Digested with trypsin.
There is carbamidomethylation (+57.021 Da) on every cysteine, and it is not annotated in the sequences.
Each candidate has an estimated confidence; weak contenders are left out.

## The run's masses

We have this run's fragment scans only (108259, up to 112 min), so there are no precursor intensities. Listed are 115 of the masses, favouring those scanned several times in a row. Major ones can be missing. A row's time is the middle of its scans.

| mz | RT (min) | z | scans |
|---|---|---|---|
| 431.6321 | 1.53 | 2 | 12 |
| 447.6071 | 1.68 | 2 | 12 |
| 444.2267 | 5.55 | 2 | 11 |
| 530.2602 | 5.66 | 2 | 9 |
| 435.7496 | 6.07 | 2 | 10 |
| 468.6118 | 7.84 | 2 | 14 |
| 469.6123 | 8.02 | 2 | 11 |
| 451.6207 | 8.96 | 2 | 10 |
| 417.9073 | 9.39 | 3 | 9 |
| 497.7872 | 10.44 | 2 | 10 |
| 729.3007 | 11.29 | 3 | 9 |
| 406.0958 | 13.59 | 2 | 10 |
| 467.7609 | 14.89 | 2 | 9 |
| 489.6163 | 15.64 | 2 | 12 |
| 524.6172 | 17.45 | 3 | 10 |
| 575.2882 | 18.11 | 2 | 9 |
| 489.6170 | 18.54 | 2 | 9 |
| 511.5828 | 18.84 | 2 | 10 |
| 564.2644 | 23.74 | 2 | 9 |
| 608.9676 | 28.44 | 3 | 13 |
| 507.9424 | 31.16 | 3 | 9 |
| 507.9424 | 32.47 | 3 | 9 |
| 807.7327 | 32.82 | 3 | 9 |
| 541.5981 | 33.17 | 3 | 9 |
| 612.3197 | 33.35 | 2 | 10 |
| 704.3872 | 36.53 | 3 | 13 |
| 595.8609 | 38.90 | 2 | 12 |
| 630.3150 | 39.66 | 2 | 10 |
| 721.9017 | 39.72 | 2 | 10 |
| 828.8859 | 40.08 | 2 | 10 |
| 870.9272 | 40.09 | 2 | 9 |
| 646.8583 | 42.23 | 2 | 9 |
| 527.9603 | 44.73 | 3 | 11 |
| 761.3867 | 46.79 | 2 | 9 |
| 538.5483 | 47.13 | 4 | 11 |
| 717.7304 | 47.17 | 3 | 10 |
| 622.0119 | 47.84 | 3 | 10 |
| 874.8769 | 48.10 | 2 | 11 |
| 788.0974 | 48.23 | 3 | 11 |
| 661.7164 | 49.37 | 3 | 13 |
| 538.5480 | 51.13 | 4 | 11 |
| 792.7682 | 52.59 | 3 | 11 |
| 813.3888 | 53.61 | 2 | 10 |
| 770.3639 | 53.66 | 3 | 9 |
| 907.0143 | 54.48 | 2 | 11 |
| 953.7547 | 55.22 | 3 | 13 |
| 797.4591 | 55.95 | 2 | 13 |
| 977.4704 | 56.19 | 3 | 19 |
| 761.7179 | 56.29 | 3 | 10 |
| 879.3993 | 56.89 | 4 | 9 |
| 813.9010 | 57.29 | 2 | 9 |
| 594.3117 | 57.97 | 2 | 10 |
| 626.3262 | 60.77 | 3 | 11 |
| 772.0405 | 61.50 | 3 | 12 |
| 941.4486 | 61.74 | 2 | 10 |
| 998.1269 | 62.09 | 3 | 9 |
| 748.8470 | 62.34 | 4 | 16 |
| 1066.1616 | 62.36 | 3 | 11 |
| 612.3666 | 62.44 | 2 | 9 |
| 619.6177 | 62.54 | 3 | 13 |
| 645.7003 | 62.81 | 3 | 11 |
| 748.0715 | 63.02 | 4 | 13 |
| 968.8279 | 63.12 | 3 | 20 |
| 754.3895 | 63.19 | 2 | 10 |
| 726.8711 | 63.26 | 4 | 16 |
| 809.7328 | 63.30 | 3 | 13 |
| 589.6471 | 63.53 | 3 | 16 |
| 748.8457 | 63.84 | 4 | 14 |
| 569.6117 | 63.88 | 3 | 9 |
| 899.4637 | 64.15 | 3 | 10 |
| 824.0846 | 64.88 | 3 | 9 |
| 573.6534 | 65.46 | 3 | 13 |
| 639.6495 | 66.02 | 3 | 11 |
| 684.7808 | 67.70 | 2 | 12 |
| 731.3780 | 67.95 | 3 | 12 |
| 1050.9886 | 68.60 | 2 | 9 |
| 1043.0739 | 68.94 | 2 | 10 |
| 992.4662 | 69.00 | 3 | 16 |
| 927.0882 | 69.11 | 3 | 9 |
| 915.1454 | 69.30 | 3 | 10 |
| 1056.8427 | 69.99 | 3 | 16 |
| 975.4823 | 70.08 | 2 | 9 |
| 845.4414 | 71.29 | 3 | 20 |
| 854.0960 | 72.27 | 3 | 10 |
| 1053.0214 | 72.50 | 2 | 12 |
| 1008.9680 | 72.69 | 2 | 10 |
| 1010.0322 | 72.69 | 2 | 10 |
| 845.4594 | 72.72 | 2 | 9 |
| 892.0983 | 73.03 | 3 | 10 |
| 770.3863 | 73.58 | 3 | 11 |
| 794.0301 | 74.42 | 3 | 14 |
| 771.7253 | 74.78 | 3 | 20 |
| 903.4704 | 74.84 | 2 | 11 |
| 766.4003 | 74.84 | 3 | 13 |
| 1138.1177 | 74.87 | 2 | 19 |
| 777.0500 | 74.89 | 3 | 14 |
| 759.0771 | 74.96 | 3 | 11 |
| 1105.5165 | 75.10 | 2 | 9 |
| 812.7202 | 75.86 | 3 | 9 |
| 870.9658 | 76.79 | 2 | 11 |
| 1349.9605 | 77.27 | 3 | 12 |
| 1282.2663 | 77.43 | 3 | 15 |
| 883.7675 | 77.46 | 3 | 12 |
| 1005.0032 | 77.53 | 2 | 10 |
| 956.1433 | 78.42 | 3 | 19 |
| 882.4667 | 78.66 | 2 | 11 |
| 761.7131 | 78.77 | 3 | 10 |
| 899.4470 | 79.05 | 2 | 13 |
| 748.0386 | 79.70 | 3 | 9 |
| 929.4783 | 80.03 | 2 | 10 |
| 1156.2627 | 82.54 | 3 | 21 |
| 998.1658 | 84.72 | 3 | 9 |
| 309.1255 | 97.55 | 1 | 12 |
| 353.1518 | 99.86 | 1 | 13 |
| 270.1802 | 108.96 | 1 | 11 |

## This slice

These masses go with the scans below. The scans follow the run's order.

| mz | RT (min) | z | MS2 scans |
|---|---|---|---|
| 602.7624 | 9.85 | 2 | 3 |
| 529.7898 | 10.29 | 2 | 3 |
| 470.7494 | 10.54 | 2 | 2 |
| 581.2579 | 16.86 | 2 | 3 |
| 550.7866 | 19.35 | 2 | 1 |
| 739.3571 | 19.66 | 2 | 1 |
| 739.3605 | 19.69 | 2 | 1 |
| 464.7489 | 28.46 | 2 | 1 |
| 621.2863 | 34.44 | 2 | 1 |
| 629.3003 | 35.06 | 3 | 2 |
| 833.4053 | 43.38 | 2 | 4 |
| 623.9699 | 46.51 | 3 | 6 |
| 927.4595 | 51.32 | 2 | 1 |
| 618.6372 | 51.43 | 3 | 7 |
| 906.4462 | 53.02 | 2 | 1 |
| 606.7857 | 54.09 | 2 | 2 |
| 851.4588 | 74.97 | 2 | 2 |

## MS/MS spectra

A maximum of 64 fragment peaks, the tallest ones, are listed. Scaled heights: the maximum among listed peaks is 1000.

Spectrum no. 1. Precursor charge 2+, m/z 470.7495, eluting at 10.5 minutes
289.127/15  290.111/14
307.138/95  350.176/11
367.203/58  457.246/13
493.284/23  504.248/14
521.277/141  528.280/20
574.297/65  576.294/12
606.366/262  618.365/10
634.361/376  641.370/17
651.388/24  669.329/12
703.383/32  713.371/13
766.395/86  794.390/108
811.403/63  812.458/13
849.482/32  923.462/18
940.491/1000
First choice: (pyro)-QVRPGLCK [firm, 98%]
Peak identities:
* 940.491 = precursor
* 634.361 = b(6)
* 606.366 = a(6)
* 521.277 = b(5)
* 794.390 = b(7)
* 307.138 = y(2)
* 766.395 = a(7)
* 574.297 = y(5)
* 367.203 = b(3)
* 493.284 = a(5)
* 289.127 = y(2)-H2O
* 290.111 = y(2)-NH3
* 504.248 = b(5)-NH3
* 713.371 = y(6)-NH3
* 350.176 = b(3)-NH3

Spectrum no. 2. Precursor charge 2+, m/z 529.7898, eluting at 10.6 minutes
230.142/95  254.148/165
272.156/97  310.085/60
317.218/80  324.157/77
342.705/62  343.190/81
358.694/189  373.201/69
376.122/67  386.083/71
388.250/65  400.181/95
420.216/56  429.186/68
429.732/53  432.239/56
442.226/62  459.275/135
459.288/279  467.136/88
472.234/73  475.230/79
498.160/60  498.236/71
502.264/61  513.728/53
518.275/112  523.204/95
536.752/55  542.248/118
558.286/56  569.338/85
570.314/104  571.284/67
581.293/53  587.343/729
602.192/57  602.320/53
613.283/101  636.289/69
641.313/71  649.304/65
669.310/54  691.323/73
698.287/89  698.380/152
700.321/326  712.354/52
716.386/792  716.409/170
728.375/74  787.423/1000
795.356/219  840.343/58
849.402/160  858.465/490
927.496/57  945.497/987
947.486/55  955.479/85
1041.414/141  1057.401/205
First choice: LSAAEQAAAVK [firm, 99%]
Peak identities:
* 787.423 = y(8)
* 945.497 = y(10)
* 716.386 = y(7)
* 587.343 = y(6)
* 858.465 = y(9)
* 459.288 = y(5)
* 358.694 = y(7)^2+
* 254.148 = b(3)-H2O
* 698.380 = y(7)-H2O
* 570.314 = y(6)-NH3
* 272.156 = b(3)
* 400.181 = internal AAEQ
* 343.190 = b(4)
* 317.218 = y(3)
* 472.234 = b(5)
* 388.250 = y(4)
* 429.732 = y(9)^2+

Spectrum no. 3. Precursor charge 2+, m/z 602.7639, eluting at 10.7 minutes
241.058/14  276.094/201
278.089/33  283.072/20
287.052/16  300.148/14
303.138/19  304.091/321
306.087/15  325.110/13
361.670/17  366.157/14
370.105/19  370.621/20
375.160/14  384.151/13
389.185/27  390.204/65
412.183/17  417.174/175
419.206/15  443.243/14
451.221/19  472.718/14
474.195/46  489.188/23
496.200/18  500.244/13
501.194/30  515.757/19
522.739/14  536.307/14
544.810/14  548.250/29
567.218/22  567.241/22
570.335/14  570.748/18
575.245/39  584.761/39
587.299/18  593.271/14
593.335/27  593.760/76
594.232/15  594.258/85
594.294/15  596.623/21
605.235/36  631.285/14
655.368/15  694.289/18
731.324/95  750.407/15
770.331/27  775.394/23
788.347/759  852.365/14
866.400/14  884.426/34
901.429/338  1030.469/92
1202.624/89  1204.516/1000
First choice: (carb)-MELGEPDASGR [good, 85%]
Peak identities:
* 1204.516 = precursor
* 788.347 = y(8)
* 901.429 = y(9)
* 304.091 = b(2)
* 276.094 = a(2)
* 417.174 = b(3)
* 731.324 = y(7)
* 1030.469 = y(10)
* 594.258 = precursor-NH3^2+
* 593.760 = precursor-H2O^2+
* 390.204 = y(4)
* 474.195 = b(4)
* 389.185 = a(3)
* 770.331 = y(8)-H2O
* 451.221 = y(9)^2+

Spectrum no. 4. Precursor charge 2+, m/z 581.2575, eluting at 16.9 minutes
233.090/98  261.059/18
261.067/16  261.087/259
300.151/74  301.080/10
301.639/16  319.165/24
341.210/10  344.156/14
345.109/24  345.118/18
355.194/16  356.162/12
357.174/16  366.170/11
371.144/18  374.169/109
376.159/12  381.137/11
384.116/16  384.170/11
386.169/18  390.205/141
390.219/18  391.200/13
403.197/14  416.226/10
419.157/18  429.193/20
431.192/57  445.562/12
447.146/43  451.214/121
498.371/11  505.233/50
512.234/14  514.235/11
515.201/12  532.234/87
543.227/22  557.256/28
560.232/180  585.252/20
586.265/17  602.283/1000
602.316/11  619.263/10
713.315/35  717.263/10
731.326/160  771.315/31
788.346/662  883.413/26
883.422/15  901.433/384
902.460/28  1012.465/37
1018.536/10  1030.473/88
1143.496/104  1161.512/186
Against scan 3, this peptide measures about 43.01 Da lighter. Shared peaks include that scan's y(4), y(7), y(8), y(9), y(9)^2+ and y(10). Shifted by that mass: scan 3's b(3) to 374.169, b(4) to 431.192.
First choice: MELGEPDASGR [firm, 99%]
Peak identities:
* 602.283 = y(6)
* 788.346 = y(8)
* 901.433 = y(9)
* 261.087 = b(2)
* 1161.512 = precursor
* 560.232 = b(5)
* 731.326 = y(7)
* 390.205 = y(4)
* 451.214 = y(9)^2+
* 374.169 = b(3)
* 233.090 = a(2)
* 1030.473 = y(10)
* 300.151 = internal ELG
* 431.192 = b(4)
* 505.233 = y(5)
* 1012.465 = y(10)-H2O
* 713.315 = y(7)-H2O
* 771.315 = y(8)-NH3
* 319.165 = y(3)
* 585.252 = y(6)-NH3
* 429.193 = internal ELGE
* 386.169 = y(8)-NH3^2+
* 883.422 = y(9)-H2O
* 403.197 = a(4)
* 356.162 = b(3)-H2O
* 366.170 = y(7)^2+

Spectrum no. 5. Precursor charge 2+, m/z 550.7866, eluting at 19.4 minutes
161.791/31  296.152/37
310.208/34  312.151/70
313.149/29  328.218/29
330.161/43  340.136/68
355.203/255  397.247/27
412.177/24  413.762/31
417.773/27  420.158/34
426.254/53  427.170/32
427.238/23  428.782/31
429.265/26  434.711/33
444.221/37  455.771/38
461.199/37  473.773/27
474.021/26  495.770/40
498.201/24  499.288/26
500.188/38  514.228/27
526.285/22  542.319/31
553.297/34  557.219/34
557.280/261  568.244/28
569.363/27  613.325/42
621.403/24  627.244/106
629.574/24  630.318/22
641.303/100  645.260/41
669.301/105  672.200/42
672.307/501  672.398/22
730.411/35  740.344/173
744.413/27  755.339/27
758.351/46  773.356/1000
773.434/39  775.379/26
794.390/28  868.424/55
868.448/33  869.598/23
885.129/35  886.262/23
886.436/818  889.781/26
First choice: TIITDMAHAK [firm, 99%]
Peak identities:
* 773.356 = y(7)
* 886.436 = y(8)
* 672.307 = y(6)
* 557.280 = y(5)
* 355.203 = y(3)
* 312.151 = internal ITD-H2O
* 868.424 = y(8)-H2O
* 330.161 = internal ITD
* 461.199 = internal ITDM
* 310.208 = b(3)-H2O
* 434.711 = y(8)-H2O^2+
* 328.218 = b(3)
* 755.339 = y(7)-H2O
* 429.265 = b(4)
* 526.285 = b(5)-H2O

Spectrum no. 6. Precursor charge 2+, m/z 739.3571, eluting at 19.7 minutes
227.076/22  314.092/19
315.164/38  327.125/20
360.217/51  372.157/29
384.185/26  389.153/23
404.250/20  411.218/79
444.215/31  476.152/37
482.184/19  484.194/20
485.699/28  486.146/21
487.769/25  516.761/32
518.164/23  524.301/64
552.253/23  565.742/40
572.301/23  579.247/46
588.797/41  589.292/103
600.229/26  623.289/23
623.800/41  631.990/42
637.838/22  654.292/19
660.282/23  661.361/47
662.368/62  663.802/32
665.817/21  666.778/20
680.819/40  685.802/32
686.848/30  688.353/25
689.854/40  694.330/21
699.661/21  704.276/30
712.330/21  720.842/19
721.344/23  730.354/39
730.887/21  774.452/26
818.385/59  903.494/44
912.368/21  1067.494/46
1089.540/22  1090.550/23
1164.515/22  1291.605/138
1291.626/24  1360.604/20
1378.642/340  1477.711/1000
First choice: VSDSGEELHIYTK [firm, 99%]
Peak identities:
* 1477.711 = precursor
* 1378.642 = y(12)
* 411.218 = y(3)
* 524.301 = y(4)
* 661.361 = y(5)
* 1067.494 = b(10)
* 903.494 = y(7)
* 588.797 = y(10)^2+
* 680.819 = y(12)-H2O^2+
* 730.354 = precursor-H2O^2+
* 516.761 = y(8)^2+
* 704.276 = b(7)
* 774.452 = y(6)
* 1291.626 = y(11)
* 1090.550 = y(9) isotope
* 1089.540 = y(9)
* 1360.604 = y(12)-H2O

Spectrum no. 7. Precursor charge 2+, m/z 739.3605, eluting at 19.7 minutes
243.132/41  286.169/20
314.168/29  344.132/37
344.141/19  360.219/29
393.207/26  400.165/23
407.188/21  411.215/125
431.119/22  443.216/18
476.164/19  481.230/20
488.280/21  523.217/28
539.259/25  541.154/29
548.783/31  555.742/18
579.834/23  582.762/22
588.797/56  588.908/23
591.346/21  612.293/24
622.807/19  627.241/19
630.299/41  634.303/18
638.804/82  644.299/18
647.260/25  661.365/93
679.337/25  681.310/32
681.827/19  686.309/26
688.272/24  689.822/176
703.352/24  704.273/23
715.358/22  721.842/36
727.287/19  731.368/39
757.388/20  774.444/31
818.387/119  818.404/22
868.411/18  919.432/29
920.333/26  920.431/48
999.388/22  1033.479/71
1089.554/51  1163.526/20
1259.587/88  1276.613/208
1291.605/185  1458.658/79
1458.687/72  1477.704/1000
Same precursor as scan 6 and at about the same time. Shared peaks include that scan's b(7), y(5), y(6), y(9), y(10)^2+ and y(11).
First choice: VSDSGEELHIYTK [firm, 99%]
Peak identities:
* 1477.704 = precursor
* 1291.605 = y(11)
* 689.822 = y(12)^2+
* 661.365 = y(5)
* 588.797 = y(10)^2+
* 1089.554 = y(9)
* 681.310 = y(12)-NH3^2+
* 774.444 = y(6)
* 393.207 = y(3)-H2O
* 704.273 = b(7)

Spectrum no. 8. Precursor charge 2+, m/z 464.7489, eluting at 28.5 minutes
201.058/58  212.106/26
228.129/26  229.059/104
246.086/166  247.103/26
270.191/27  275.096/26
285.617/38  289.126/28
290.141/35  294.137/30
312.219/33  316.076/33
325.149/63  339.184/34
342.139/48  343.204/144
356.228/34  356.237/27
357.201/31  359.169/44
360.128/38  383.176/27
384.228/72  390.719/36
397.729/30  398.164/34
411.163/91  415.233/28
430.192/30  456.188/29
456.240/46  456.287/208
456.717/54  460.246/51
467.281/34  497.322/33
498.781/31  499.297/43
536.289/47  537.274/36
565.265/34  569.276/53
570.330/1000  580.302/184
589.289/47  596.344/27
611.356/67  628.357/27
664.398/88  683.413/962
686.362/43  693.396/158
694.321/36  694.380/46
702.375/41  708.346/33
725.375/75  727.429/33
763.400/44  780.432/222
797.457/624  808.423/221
First choice: MNLNLPAR [good, 90%]
Peak identities:
* 570.330 = y(5)
* 683.413 = y(6)
* 797.457 = y(7)
* 780.432 = y(7)-NH3
* 456.287 = y(4)
* 246.086 = b(2)
* 343.204 = y(3)
* 229.059 = b(2)-NH3
* 569.276 = b(5)-NH3
* 342.139 = b(3)-NH3
* 456.240 = precursor-NH3^2+
* 359.169 = b(3)
* 390.719 = y(7)-NH3^2+
* 456.188 = b(4)-NH3

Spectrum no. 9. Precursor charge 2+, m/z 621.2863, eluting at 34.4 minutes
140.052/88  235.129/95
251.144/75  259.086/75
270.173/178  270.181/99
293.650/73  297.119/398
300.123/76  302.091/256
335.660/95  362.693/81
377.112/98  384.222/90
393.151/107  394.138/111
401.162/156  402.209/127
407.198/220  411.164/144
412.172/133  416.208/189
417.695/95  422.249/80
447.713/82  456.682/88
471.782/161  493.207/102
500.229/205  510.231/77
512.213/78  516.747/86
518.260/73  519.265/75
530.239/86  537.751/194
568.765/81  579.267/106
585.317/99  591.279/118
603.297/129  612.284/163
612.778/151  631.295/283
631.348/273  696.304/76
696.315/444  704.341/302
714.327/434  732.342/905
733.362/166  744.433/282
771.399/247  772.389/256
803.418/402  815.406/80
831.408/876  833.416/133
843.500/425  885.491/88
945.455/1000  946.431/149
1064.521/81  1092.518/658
First choice: RMGANTTVNFM [firm, 99%]
Peak identities:
* 945.455 = b(9)
* 732.342 = b(7)
* 831.408 = b(8)
* 1092.518 = b(10)
* 714.327 = b(7)-H2O
* 803.418 = a(8)
* 631.295 = b(6)
* 407.198 = b(8)-H2O^2+
* 537.751 = b(10)-H2O^2+
* 416.208 = b(4)
* 612.284 = precursor-H2O^2+
* 612.778 = precursor-NH3^2+
* 411.164 = y(3)
* 603.297 = a(6)
* 394.138 = y(3)-NH3
* 493.207 = y(4)-NH3
* 530.239 = b(5)
* 1064.521 = a(10)
* 510.231 = y(4)

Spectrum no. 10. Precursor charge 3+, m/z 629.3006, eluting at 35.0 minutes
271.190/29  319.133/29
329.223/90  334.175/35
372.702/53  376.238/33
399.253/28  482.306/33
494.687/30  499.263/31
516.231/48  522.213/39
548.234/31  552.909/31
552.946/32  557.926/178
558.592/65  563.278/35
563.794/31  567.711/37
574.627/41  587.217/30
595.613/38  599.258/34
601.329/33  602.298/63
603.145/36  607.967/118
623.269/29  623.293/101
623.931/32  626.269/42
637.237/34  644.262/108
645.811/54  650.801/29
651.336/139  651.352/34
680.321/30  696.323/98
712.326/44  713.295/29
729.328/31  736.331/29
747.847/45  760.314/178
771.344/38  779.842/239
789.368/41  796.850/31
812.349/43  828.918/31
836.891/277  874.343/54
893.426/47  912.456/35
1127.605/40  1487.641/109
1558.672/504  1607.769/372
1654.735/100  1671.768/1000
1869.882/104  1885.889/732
First choice: TIIASLHEFNPM(ox)M(ox)GHR [good, 90%]
Peak identities:
* 1671.768 = y(14)
* 1885.889 = precursor
* 1558.672 = y(13)
* 1607.769 = y(14)-CH4SO
* 779.842 = y(13)^2+
* 557.926 = y(14)^3+
* 760.314 = y(6)
* 607.967 = precursor-CH4SO^3+
* 1487.641 = y(12)
* 644.262 = y(10)^2+
* 623.293 = precursor-H2O^3+
* 1654.735 = y(14)-NH3
* 696.323 = y(6)-CH4SO
* 516.231 = y(4)
* 747.847 = y(13)-CH4SO^2+
* 563.794 = b(10)^2+
* 399.253 = b(4)

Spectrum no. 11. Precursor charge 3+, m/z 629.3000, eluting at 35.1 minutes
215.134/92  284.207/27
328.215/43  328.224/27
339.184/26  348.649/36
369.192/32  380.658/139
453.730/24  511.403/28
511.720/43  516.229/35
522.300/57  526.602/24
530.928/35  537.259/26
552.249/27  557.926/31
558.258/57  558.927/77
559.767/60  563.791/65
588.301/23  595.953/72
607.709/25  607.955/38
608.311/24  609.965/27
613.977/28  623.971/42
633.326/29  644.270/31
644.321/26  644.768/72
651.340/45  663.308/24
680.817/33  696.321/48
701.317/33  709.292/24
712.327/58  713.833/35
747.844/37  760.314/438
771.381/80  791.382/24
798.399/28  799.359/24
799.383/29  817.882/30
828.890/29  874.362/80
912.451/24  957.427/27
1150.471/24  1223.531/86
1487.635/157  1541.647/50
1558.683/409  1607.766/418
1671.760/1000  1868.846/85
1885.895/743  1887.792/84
The same precursor as scan 10 and at about the same time. Shared peaks include that scan's b(10)^2+, y(4), y(6), y(10)^2+, y(12), y(13), y(14) and y(14)^3+.
First choice: TIIASLHEFNPM(ox)M(ox)GHR [firm, 99%]
Peak identities:
* 1671.760 = y(14)
* 1885.895 = precursor
* 760.314 = y(6)
* 1607.766 = y(14)-CH4SO
* 1558.683 = y(13)
* 1487.635 = y(12)
* 380.658 = y(6)^2+
* 215.134 = b(2)
* 1223.531 = y(10)-CH4SO
* 874.362 = y(7)
* 563.791 = b(10)^2+
* 558.258 = y(14)^3+ isotope
* 1541.647 = y(13)-NH3
* 696.321 = y(6)-CH4SO
* 516.229 = y(4)
* 369.192 = y(3)
* 557.926 = y(14)^3+
* 644.270 = y(10)^2+
* 957.427 = y(8)-CH4SO
* 328.224 = b(3)
* 1150.471 = y(9)

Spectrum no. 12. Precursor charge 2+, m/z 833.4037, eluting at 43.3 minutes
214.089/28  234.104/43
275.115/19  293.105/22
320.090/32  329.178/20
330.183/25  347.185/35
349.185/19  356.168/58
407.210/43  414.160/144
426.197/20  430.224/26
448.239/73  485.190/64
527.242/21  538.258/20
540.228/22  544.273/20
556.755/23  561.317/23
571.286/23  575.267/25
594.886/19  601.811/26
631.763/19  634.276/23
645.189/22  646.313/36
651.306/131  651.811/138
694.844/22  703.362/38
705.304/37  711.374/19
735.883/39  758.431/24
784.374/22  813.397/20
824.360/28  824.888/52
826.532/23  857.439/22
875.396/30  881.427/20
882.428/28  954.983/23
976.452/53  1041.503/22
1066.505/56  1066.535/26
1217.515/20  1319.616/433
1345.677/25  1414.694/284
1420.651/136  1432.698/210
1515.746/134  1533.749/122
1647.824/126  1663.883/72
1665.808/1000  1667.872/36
First choice: AHFFDKETELTITN [firm, 99%]
Peak identities:
* 1665.808 = precursor
* 1319.616 = b(11)
* 1414.694 = b(12)-H2O
* 1432.698 = b(12)
* 651.811 = b(11)-NH3^2+
* 1515.746 = b(13)-H2O
* 651.306 = b(11)-H2O^2+
* 1533.749 = b(13)
* 448.239 = y(4)
* 356.168 = b(3)
* 976.452 = b(8)
* 824.888 = precursor-NH3^2+
* 234.104 = y(2)
* 347.185 = y(3)
* 875.396 = b(7)
* 430.224 = y(4)-H2O
* 561.317 = y(5)
* 329.178 = y(3)-H2O
* 538.258 = internal FFDK

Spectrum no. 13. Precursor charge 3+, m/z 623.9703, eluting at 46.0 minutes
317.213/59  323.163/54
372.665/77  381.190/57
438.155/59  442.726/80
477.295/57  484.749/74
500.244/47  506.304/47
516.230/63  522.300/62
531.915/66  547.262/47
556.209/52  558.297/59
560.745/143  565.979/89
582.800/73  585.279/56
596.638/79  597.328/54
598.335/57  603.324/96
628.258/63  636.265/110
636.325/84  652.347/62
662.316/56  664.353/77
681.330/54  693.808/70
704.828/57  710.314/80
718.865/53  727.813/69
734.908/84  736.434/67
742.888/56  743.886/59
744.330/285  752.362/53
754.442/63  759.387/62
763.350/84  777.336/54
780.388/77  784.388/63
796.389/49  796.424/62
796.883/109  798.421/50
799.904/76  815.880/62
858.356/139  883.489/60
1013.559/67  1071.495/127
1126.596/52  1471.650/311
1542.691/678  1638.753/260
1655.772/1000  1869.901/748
Relative to scan 11, this peptide measures about 15.99 Da lighter. The peaks in common include scan 11's y(4). Shifted by that mass, divided by the ion's charge: scan 11's y(6) to 744.330, y(6)^2+ to 372.665, y(7) to 858.356, y(10)^2+ to 636.265, y(12) to 1471.650.
First choice: TIIASLHEFNPMM(ox)GHR [fair, 65%]; else TIIASLHEFNPM(ox)MGHR [speculative, 35%]
The fragments leave the site open.
Peak identities, assuming the first:
* 1655.772 = y(14)
* 1869.901 = precursor
* 1542.691 = y(13)
* 1471.650 = y(12)
* 744.330 = y(6)
* 1638.753 = y(14)-NH3
* 858.356 = y(7)
* 636.265 = y(10)^2+
* 603.324 = b(11)-H2O^2+
* 763.350 = y(13)-NH3^2+
* 372.665 = y(6)^2+
* 727.813 = y(12)-NH3^2+
* 736.434 = b(7)
* 516.230 = y(4)
* 1126.596 = b(10)

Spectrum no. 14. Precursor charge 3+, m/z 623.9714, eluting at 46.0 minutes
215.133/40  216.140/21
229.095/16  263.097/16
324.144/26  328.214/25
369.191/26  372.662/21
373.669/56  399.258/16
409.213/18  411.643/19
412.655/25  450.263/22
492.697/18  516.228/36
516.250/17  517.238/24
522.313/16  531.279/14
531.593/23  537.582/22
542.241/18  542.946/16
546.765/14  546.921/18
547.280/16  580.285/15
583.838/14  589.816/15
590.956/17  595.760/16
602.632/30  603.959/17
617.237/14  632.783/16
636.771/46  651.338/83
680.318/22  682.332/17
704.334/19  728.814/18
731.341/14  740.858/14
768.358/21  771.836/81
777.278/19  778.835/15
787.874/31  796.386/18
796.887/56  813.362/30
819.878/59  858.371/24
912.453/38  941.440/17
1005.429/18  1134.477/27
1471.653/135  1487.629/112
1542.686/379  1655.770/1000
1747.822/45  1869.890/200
Against scan 11, this peptide measures about 15.99 Da lighter. The peaks in common include scan 11's y(3) and y(4). Shifted by that mass, divided by the ion's charge: scan 11's y(6)^2+ to 372.662, y(7) to 858.371, y(9) to 1134.477, y(12) to 1471.653, y(13) to 1542.686.
First choice: TIIASLHEFNPMM(ox)GHR [good, 85%]; else TIIASLHEFNPM(ox)MGHR [speculative, 15%]
The fragments leave the site open.
Peak identities, assuming the first:
* 1655.770 = y(14)
* 1542.686 = y(13)
* 1869.890 = precursor
* 1471.653 = y(12)
* 771.836 = y(13)^2+
* 819.878 = y(14)-NH3^2+
* 516.228 = y(4)
* 1134.477 = y(9)
* 324.144 = y(5)^2+
* 369.191 = y(3)
* 858.371 = y(7)
* 372.662 = y(6)^2+
* 1005.429 = y(8)
* 941.440 = y(8)-CH4SO
* 399.258 = b(4)

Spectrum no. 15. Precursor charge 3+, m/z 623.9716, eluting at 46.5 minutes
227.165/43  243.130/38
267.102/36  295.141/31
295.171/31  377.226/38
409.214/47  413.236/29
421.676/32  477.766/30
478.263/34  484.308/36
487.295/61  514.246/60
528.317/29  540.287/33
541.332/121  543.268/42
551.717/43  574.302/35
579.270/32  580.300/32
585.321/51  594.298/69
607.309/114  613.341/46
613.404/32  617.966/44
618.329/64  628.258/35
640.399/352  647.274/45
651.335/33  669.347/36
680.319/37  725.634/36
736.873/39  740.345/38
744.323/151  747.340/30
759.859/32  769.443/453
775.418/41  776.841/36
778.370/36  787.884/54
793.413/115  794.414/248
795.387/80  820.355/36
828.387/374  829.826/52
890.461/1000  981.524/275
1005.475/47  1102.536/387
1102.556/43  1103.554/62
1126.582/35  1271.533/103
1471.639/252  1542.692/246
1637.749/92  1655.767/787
First choice: TIIASLHEFNPMM(ox)GHR [tentative, 45%]; else TIIASLHEFNPM(ox)MGHR [tentative, 45%]
The fragments leave the site open.
Peak identities, assuming the first:
* 1655.767 = y(14)
* 828.387 = y(14)^2+
* 1471.639 = y(12)
* 1542.692 = y(13)
* 744.323 = y(6)
* 1271.533 = y(10)
* 1637.749 = y(14)-H2O
* 409.214 = internal ASLH
* 647.274 = y(5)
* 617.966 = precursor-H2O^3+
* 1126.582 = b(10)

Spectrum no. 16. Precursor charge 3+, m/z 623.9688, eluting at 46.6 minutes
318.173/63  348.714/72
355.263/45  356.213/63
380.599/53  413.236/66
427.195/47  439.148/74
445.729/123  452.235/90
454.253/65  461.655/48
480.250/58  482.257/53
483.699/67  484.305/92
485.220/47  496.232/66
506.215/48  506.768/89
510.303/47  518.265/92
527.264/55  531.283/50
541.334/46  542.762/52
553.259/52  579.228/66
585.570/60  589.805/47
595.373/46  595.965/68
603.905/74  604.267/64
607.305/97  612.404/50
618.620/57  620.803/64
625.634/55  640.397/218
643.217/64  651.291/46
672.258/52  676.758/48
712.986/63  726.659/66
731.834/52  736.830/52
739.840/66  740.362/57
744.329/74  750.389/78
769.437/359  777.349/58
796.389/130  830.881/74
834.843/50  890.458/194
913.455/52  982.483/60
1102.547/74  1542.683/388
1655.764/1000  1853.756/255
First choice: TIIASLHEFNPM(ox)MGHR [tentative, 45%]; else TIIASLHEFNPMM(ox)GHR [speculative, 35%]
The fragments leave the site open.
Peak identities, assuming the first:
* 1655.764 = y(14)
* 1542.683 = y(13)
* 506.768 = b(9)^2+
* 744.329 = y(6)
* 527.264 = internal LHEF

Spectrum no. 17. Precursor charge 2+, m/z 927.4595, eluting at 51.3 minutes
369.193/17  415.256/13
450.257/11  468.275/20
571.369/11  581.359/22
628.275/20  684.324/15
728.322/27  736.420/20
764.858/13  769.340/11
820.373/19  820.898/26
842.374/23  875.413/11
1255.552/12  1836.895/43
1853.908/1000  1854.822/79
Against scan 11, the neutral mass is about 31.97 Da lighter. The peaks in common include scan 11's y(3). Moved by the same mass, divided by the ion's charge: that scan's y(7) to 842.374, y(10)^2+ to 628.275.
First choice: TIIASLHEFNPMMGHR [good, 90%]
Peak identities:
* 1853.908 = precursor
* 728.322 = y(6)
* 842.374 = y(7)
* 581.359 = b(6)-H2O
* 468.275 = b(5)-H2O
* 628.275 = y(10)^2+
* 369.193 = y(3)
* 1255.552 = y(10)

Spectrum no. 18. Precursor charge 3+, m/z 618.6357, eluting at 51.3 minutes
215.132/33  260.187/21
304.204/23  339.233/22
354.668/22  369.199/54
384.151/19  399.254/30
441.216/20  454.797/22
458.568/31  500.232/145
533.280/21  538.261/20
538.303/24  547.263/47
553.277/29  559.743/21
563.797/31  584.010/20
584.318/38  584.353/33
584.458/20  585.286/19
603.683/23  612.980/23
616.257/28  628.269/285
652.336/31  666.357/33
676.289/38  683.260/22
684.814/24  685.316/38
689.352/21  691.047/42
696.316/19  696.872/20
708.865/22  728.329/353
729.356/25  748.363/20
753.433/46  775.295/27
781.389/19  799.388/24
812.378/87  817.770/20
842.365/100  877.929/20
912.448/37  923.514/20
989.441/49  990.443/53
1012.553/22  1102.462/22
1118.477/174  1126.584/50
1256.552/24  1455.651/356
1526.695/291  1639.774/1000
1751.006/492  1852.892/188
The same neutral mass as scan 17, in a different charge state and at about the same time. Recurring here: that scan's y(3), y(6), y(7) and y(10)^2+.
First choice: TIIASLHEFNPMMGHR [firm, 99%]
Peak identities:
* 1639.774 = y(14)
* 1455.651 = y(12)
* 728.329 = y(6)
* 1526.695 = y(13)
* 628.269 = y(10)^2+
* 1118.477 = y(9)
* 500.232 = y(4)
* 842.365 = y(7)
* 369.199 = y(3)
* 990.443 = y(8) isotope
* 1126.584 = b(10)
* 989.441 = y(8)
* 547.263 = y(14)^3+
* 685.316 = y(11)^2+ isotope
* 676.289 = y(11)-NH3^2+
* 563.797 = b(10)^2+
* 399.254 = b(4)
* 684.814 = y(11)^2+
* 1012.553 = b(9)
* 559.743 = y(9)^2+

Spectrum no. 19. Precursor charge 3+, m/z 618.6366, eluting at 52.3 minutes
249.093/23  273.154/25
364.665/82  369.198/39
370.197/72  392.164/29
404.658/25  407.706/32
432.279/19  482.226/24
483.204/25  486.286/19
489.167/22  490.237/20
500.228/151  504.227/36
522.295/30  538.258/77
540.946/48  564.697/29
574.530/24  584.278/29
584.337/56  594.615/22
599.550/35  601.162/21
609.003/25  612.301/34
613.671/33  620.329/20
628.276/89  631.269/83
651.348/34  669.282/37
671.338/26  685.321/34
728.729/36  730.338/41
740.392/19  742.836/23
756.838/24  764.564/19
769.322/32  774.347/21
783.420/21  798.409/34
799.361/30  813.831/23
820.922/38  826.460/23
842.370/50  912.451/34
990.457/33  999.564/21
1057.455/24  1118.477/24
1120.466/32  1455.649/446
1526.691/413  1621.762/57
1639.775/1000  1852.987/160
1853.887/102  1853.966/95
The same precursor as scan 18. Shared peaks include that scan's y(3), y(4), y(7), y(9), y(10)^2+, y(12), y(13) and y(14).
First choice: TIIASLHEFNPMMGHR [firm, 99%]
Peak identities:
* 1639.775 = y(14)
* 1455.649 = y(12)
* 1526.691 = y(13)
* 500.228 = y(4)
* 628.276 = y(10)^2+
* 631.269 = y(5)
* 364.665 = y(6)^2+
* 1621.762 = y(14)-H2O
* 842.370 = y(7)
* 369.198 = y(3)
* 483.204 = y(4)-NH3
* 482.226 = y(4)-H2O
* 1118.477 = y(9)
* 486.286 = b(5)

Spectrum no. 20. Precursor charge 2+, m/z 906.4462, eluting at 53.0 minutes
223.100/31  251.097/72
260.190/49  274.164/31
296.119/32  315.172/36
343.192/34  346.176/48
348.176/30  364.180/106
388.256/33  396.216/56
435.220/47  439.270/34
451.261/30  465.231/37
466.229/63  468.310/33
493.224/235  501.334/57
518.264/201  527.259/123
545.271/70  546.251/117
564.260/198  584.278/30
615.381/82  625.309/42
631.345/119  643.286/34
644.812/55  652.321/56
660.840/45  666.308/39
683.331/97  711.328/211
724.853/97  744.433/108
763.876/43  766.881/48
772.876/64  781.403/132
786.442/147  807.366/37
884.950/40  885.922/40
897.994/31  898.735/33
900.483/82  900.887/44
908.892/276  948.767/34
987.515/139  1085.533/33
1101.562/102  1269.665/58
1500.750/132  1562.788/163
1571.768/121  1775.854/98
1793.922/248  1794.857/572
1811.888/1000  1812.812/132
First choice: SYLEAFNSNGNNLQLK [firm, 99%]
Peak identities:
* 1811.888 = precursor
* 493.224 = b(4)
* 711.328 = b(6)
* 564.260 = b(5)
* 786.442 = y(7)
* 987.515 = y(9)
* 781.403 = y(14)^2+
* 546.251 = b(5)-H2O
* 364.180 = b(3)
* 1101.562 = y(10)
* 683.331 = a(6)
* 724.853 = y(13)^2+
* 615.381 = y(5)
* 900.483 = y(8)
* 251.097 = b(2)
* 772.876 = y(14)-NH3^2+
* 501.334 = y(4)
* 260.190 = y(2)
* 346.176 = b(3)-H2O
* 807.366 = b(7)-H2O
* 465.231 = a(4)
* 388.256 = y(3)

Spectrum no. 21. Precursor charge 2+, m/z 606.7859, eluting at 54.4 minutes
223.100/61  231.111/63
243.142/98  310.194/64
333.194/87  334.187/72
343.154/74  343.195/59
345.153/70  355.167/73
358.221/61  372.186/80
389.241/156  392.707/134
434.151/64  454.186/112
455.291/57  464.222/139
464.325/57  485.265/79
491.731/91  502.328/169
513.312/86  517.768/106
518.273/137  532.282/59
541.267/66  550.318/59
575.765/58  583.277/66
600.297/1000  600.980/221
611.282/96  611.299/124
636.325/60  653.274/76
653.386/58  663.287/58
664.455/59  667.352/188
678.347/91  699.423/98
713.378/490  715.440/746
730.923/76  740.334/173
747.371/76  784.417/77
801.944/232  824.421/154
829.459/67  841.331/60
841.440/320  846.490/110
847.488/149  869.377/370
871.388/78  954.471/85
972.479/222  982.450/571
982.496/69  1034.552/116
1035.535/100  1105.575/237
First choice: MVIEEFMTGR [firm, 99%]
Peak identities:
* 982.450 = y(8)
* 869.377 = y(7)
* 740.334 = y(6)
* 464.222 = y(4)
* 611.299 = y(5)
* 491.731 = y(8)^2+
* 333.194 = y(3)
* 541.267 = y(9)^2+
* 231.111 = b(2)

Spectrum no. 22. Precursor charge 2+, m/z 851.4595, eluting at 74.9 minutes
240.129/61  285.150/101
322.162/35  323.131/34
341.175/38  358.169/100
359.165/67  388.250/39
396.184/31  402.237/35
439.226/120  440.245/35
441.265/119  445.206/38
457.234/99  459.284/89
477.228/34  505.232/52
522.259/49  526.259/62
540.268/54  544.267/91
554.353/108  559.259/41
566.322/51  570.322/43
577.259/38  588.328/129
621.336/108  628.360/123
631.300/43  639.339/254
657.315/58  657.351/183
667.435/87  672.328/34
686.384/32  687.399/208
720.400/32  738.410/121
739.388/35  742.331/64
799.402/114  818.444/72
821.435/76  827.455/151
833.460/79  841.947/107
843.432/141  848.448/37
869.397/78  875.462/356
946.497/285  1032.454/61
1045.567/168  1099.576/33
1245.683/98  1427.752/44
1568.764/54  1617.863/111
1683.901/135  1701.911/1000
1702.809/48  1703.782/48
First choice: AQGTVSLVAGMVEAIQK [firm, 99%]
Peak identities:
* 1701.911 = precursor
* 875.462 = y(8)
* 946.497 = y(9)
* 639.339 = b(7)-H2O
* 687.399 = y(6)
* 657.351 = b(7)
* 1045.567 = y(10)
* 827.455 = b(9)
* 588.328 = y(5)
* 738.410 = b(8)-H2O
* 439.226 = b(5)-H2O
* 358.169 = b(4)
* 457.234 = b(5)
* 1245.683 = y(12)
* 544.267 = b(6)
* 459.284 = y(4)
* 818.444 = y(7)
* 526.259 = b(6)-H2O
* 1427.752 = b(15)
* 570.322 = y(5)-H2O
* 388.250 = y(3)
* 739.388 = b(8)-NH3
Likely co-fragmented peptide: LIVDLIYQSGFAGM(ox)R/2 at m/z 849.94, with b(4) 441.265, b(5) 554.353, b(6) 667.435, y(9) 1032.454

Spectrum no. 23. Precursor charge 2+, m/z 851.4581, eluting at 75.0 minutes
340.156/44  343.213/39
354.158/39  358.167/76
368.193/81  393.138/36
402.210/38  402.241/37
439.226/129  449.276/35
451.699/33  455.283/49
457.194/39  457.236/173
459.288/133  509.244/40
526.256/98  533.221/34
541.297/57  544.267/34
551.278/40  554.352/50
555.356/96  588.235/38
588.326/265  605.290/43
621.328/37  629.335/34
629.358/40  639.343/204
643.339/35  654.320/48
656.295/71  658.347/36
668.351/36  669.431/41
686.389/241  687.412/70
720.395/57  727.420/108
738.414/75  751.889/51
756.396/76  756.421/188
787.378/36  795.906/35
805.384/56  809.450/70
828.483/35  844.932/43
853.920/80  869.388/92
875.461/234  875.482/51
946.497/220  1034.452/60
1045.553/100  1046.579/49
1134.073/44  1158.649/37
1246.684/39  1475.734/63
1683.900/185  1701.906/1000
Same precursor as scan 22 and at about the same time. The peaks in common include that scan's b(5), b(6), y(4), y(5), y(6), y(8), y(9) and y(10).
First choice: AQGTVSLVAGMVEAIQK [firm, 99%]
Peak identities:
* 1701.906 = precursor
* 588.326 = y(5)
* 875.461 = y(8)
* 946.497 = y(9)
* 639.343 = b(7)-H2O
* 756.421 = b(8)
* 457.236 = b(5)
* 459.288 = y(4)
* 439.226 = b(5)-H2O
* 1045.553 = y(10)
* 526.256 = b(6)-H2O
* 358.167 = b(4)
* 738.414 = b(8)-H2O
* 687.412 = y(6)
* 809.450 = b(9)-H2O
* 340.156 = b(4)-H2O
* 1158.649 = y(11)
* 544.267 = b(6)

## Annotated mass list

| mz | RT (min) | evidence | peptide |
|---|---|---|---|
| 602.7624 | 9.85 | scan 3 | (carb)-MELGEPDASGR |
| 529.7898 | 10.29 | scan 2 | LSAAEQAAAVK |
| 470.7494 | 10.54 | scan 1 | (pyro)-QVRPGLCK |
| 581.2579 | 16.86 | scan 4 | MELGEPDASGR |
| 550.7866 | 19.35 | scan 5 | TIITDMAHAK |
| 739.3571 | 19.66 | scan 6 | VSDSGEELHIYTK |
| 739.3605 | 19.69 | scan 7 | VSDSGEELHIYTK |
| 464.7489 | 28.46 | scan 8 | MNLNLPAR |
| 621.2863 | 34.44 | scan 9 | RMGANTTVNFM |
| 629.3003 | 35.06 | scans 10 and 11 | TIIASLHEFNPM(ox)M(ox)GHR |
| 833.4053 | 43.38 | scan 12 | AHFFDKETELTITN |
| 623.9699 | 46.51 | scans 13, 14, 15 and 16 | TIIASLHEFNPMM(ox)GHR (site uncertain) |
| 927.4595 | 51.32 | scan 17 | TIIASLHEFNPMMGHR |
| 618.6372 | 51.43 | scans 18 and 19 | TIIASLHEFNPMMGHR |
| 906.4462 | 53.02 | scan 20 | SYLEAFNSNGNNLQLK |
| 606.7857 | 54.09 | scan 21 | MVIEEFMTGR |
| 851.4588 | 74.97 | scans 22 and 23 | AQGTVSLVAGMVEAIQK |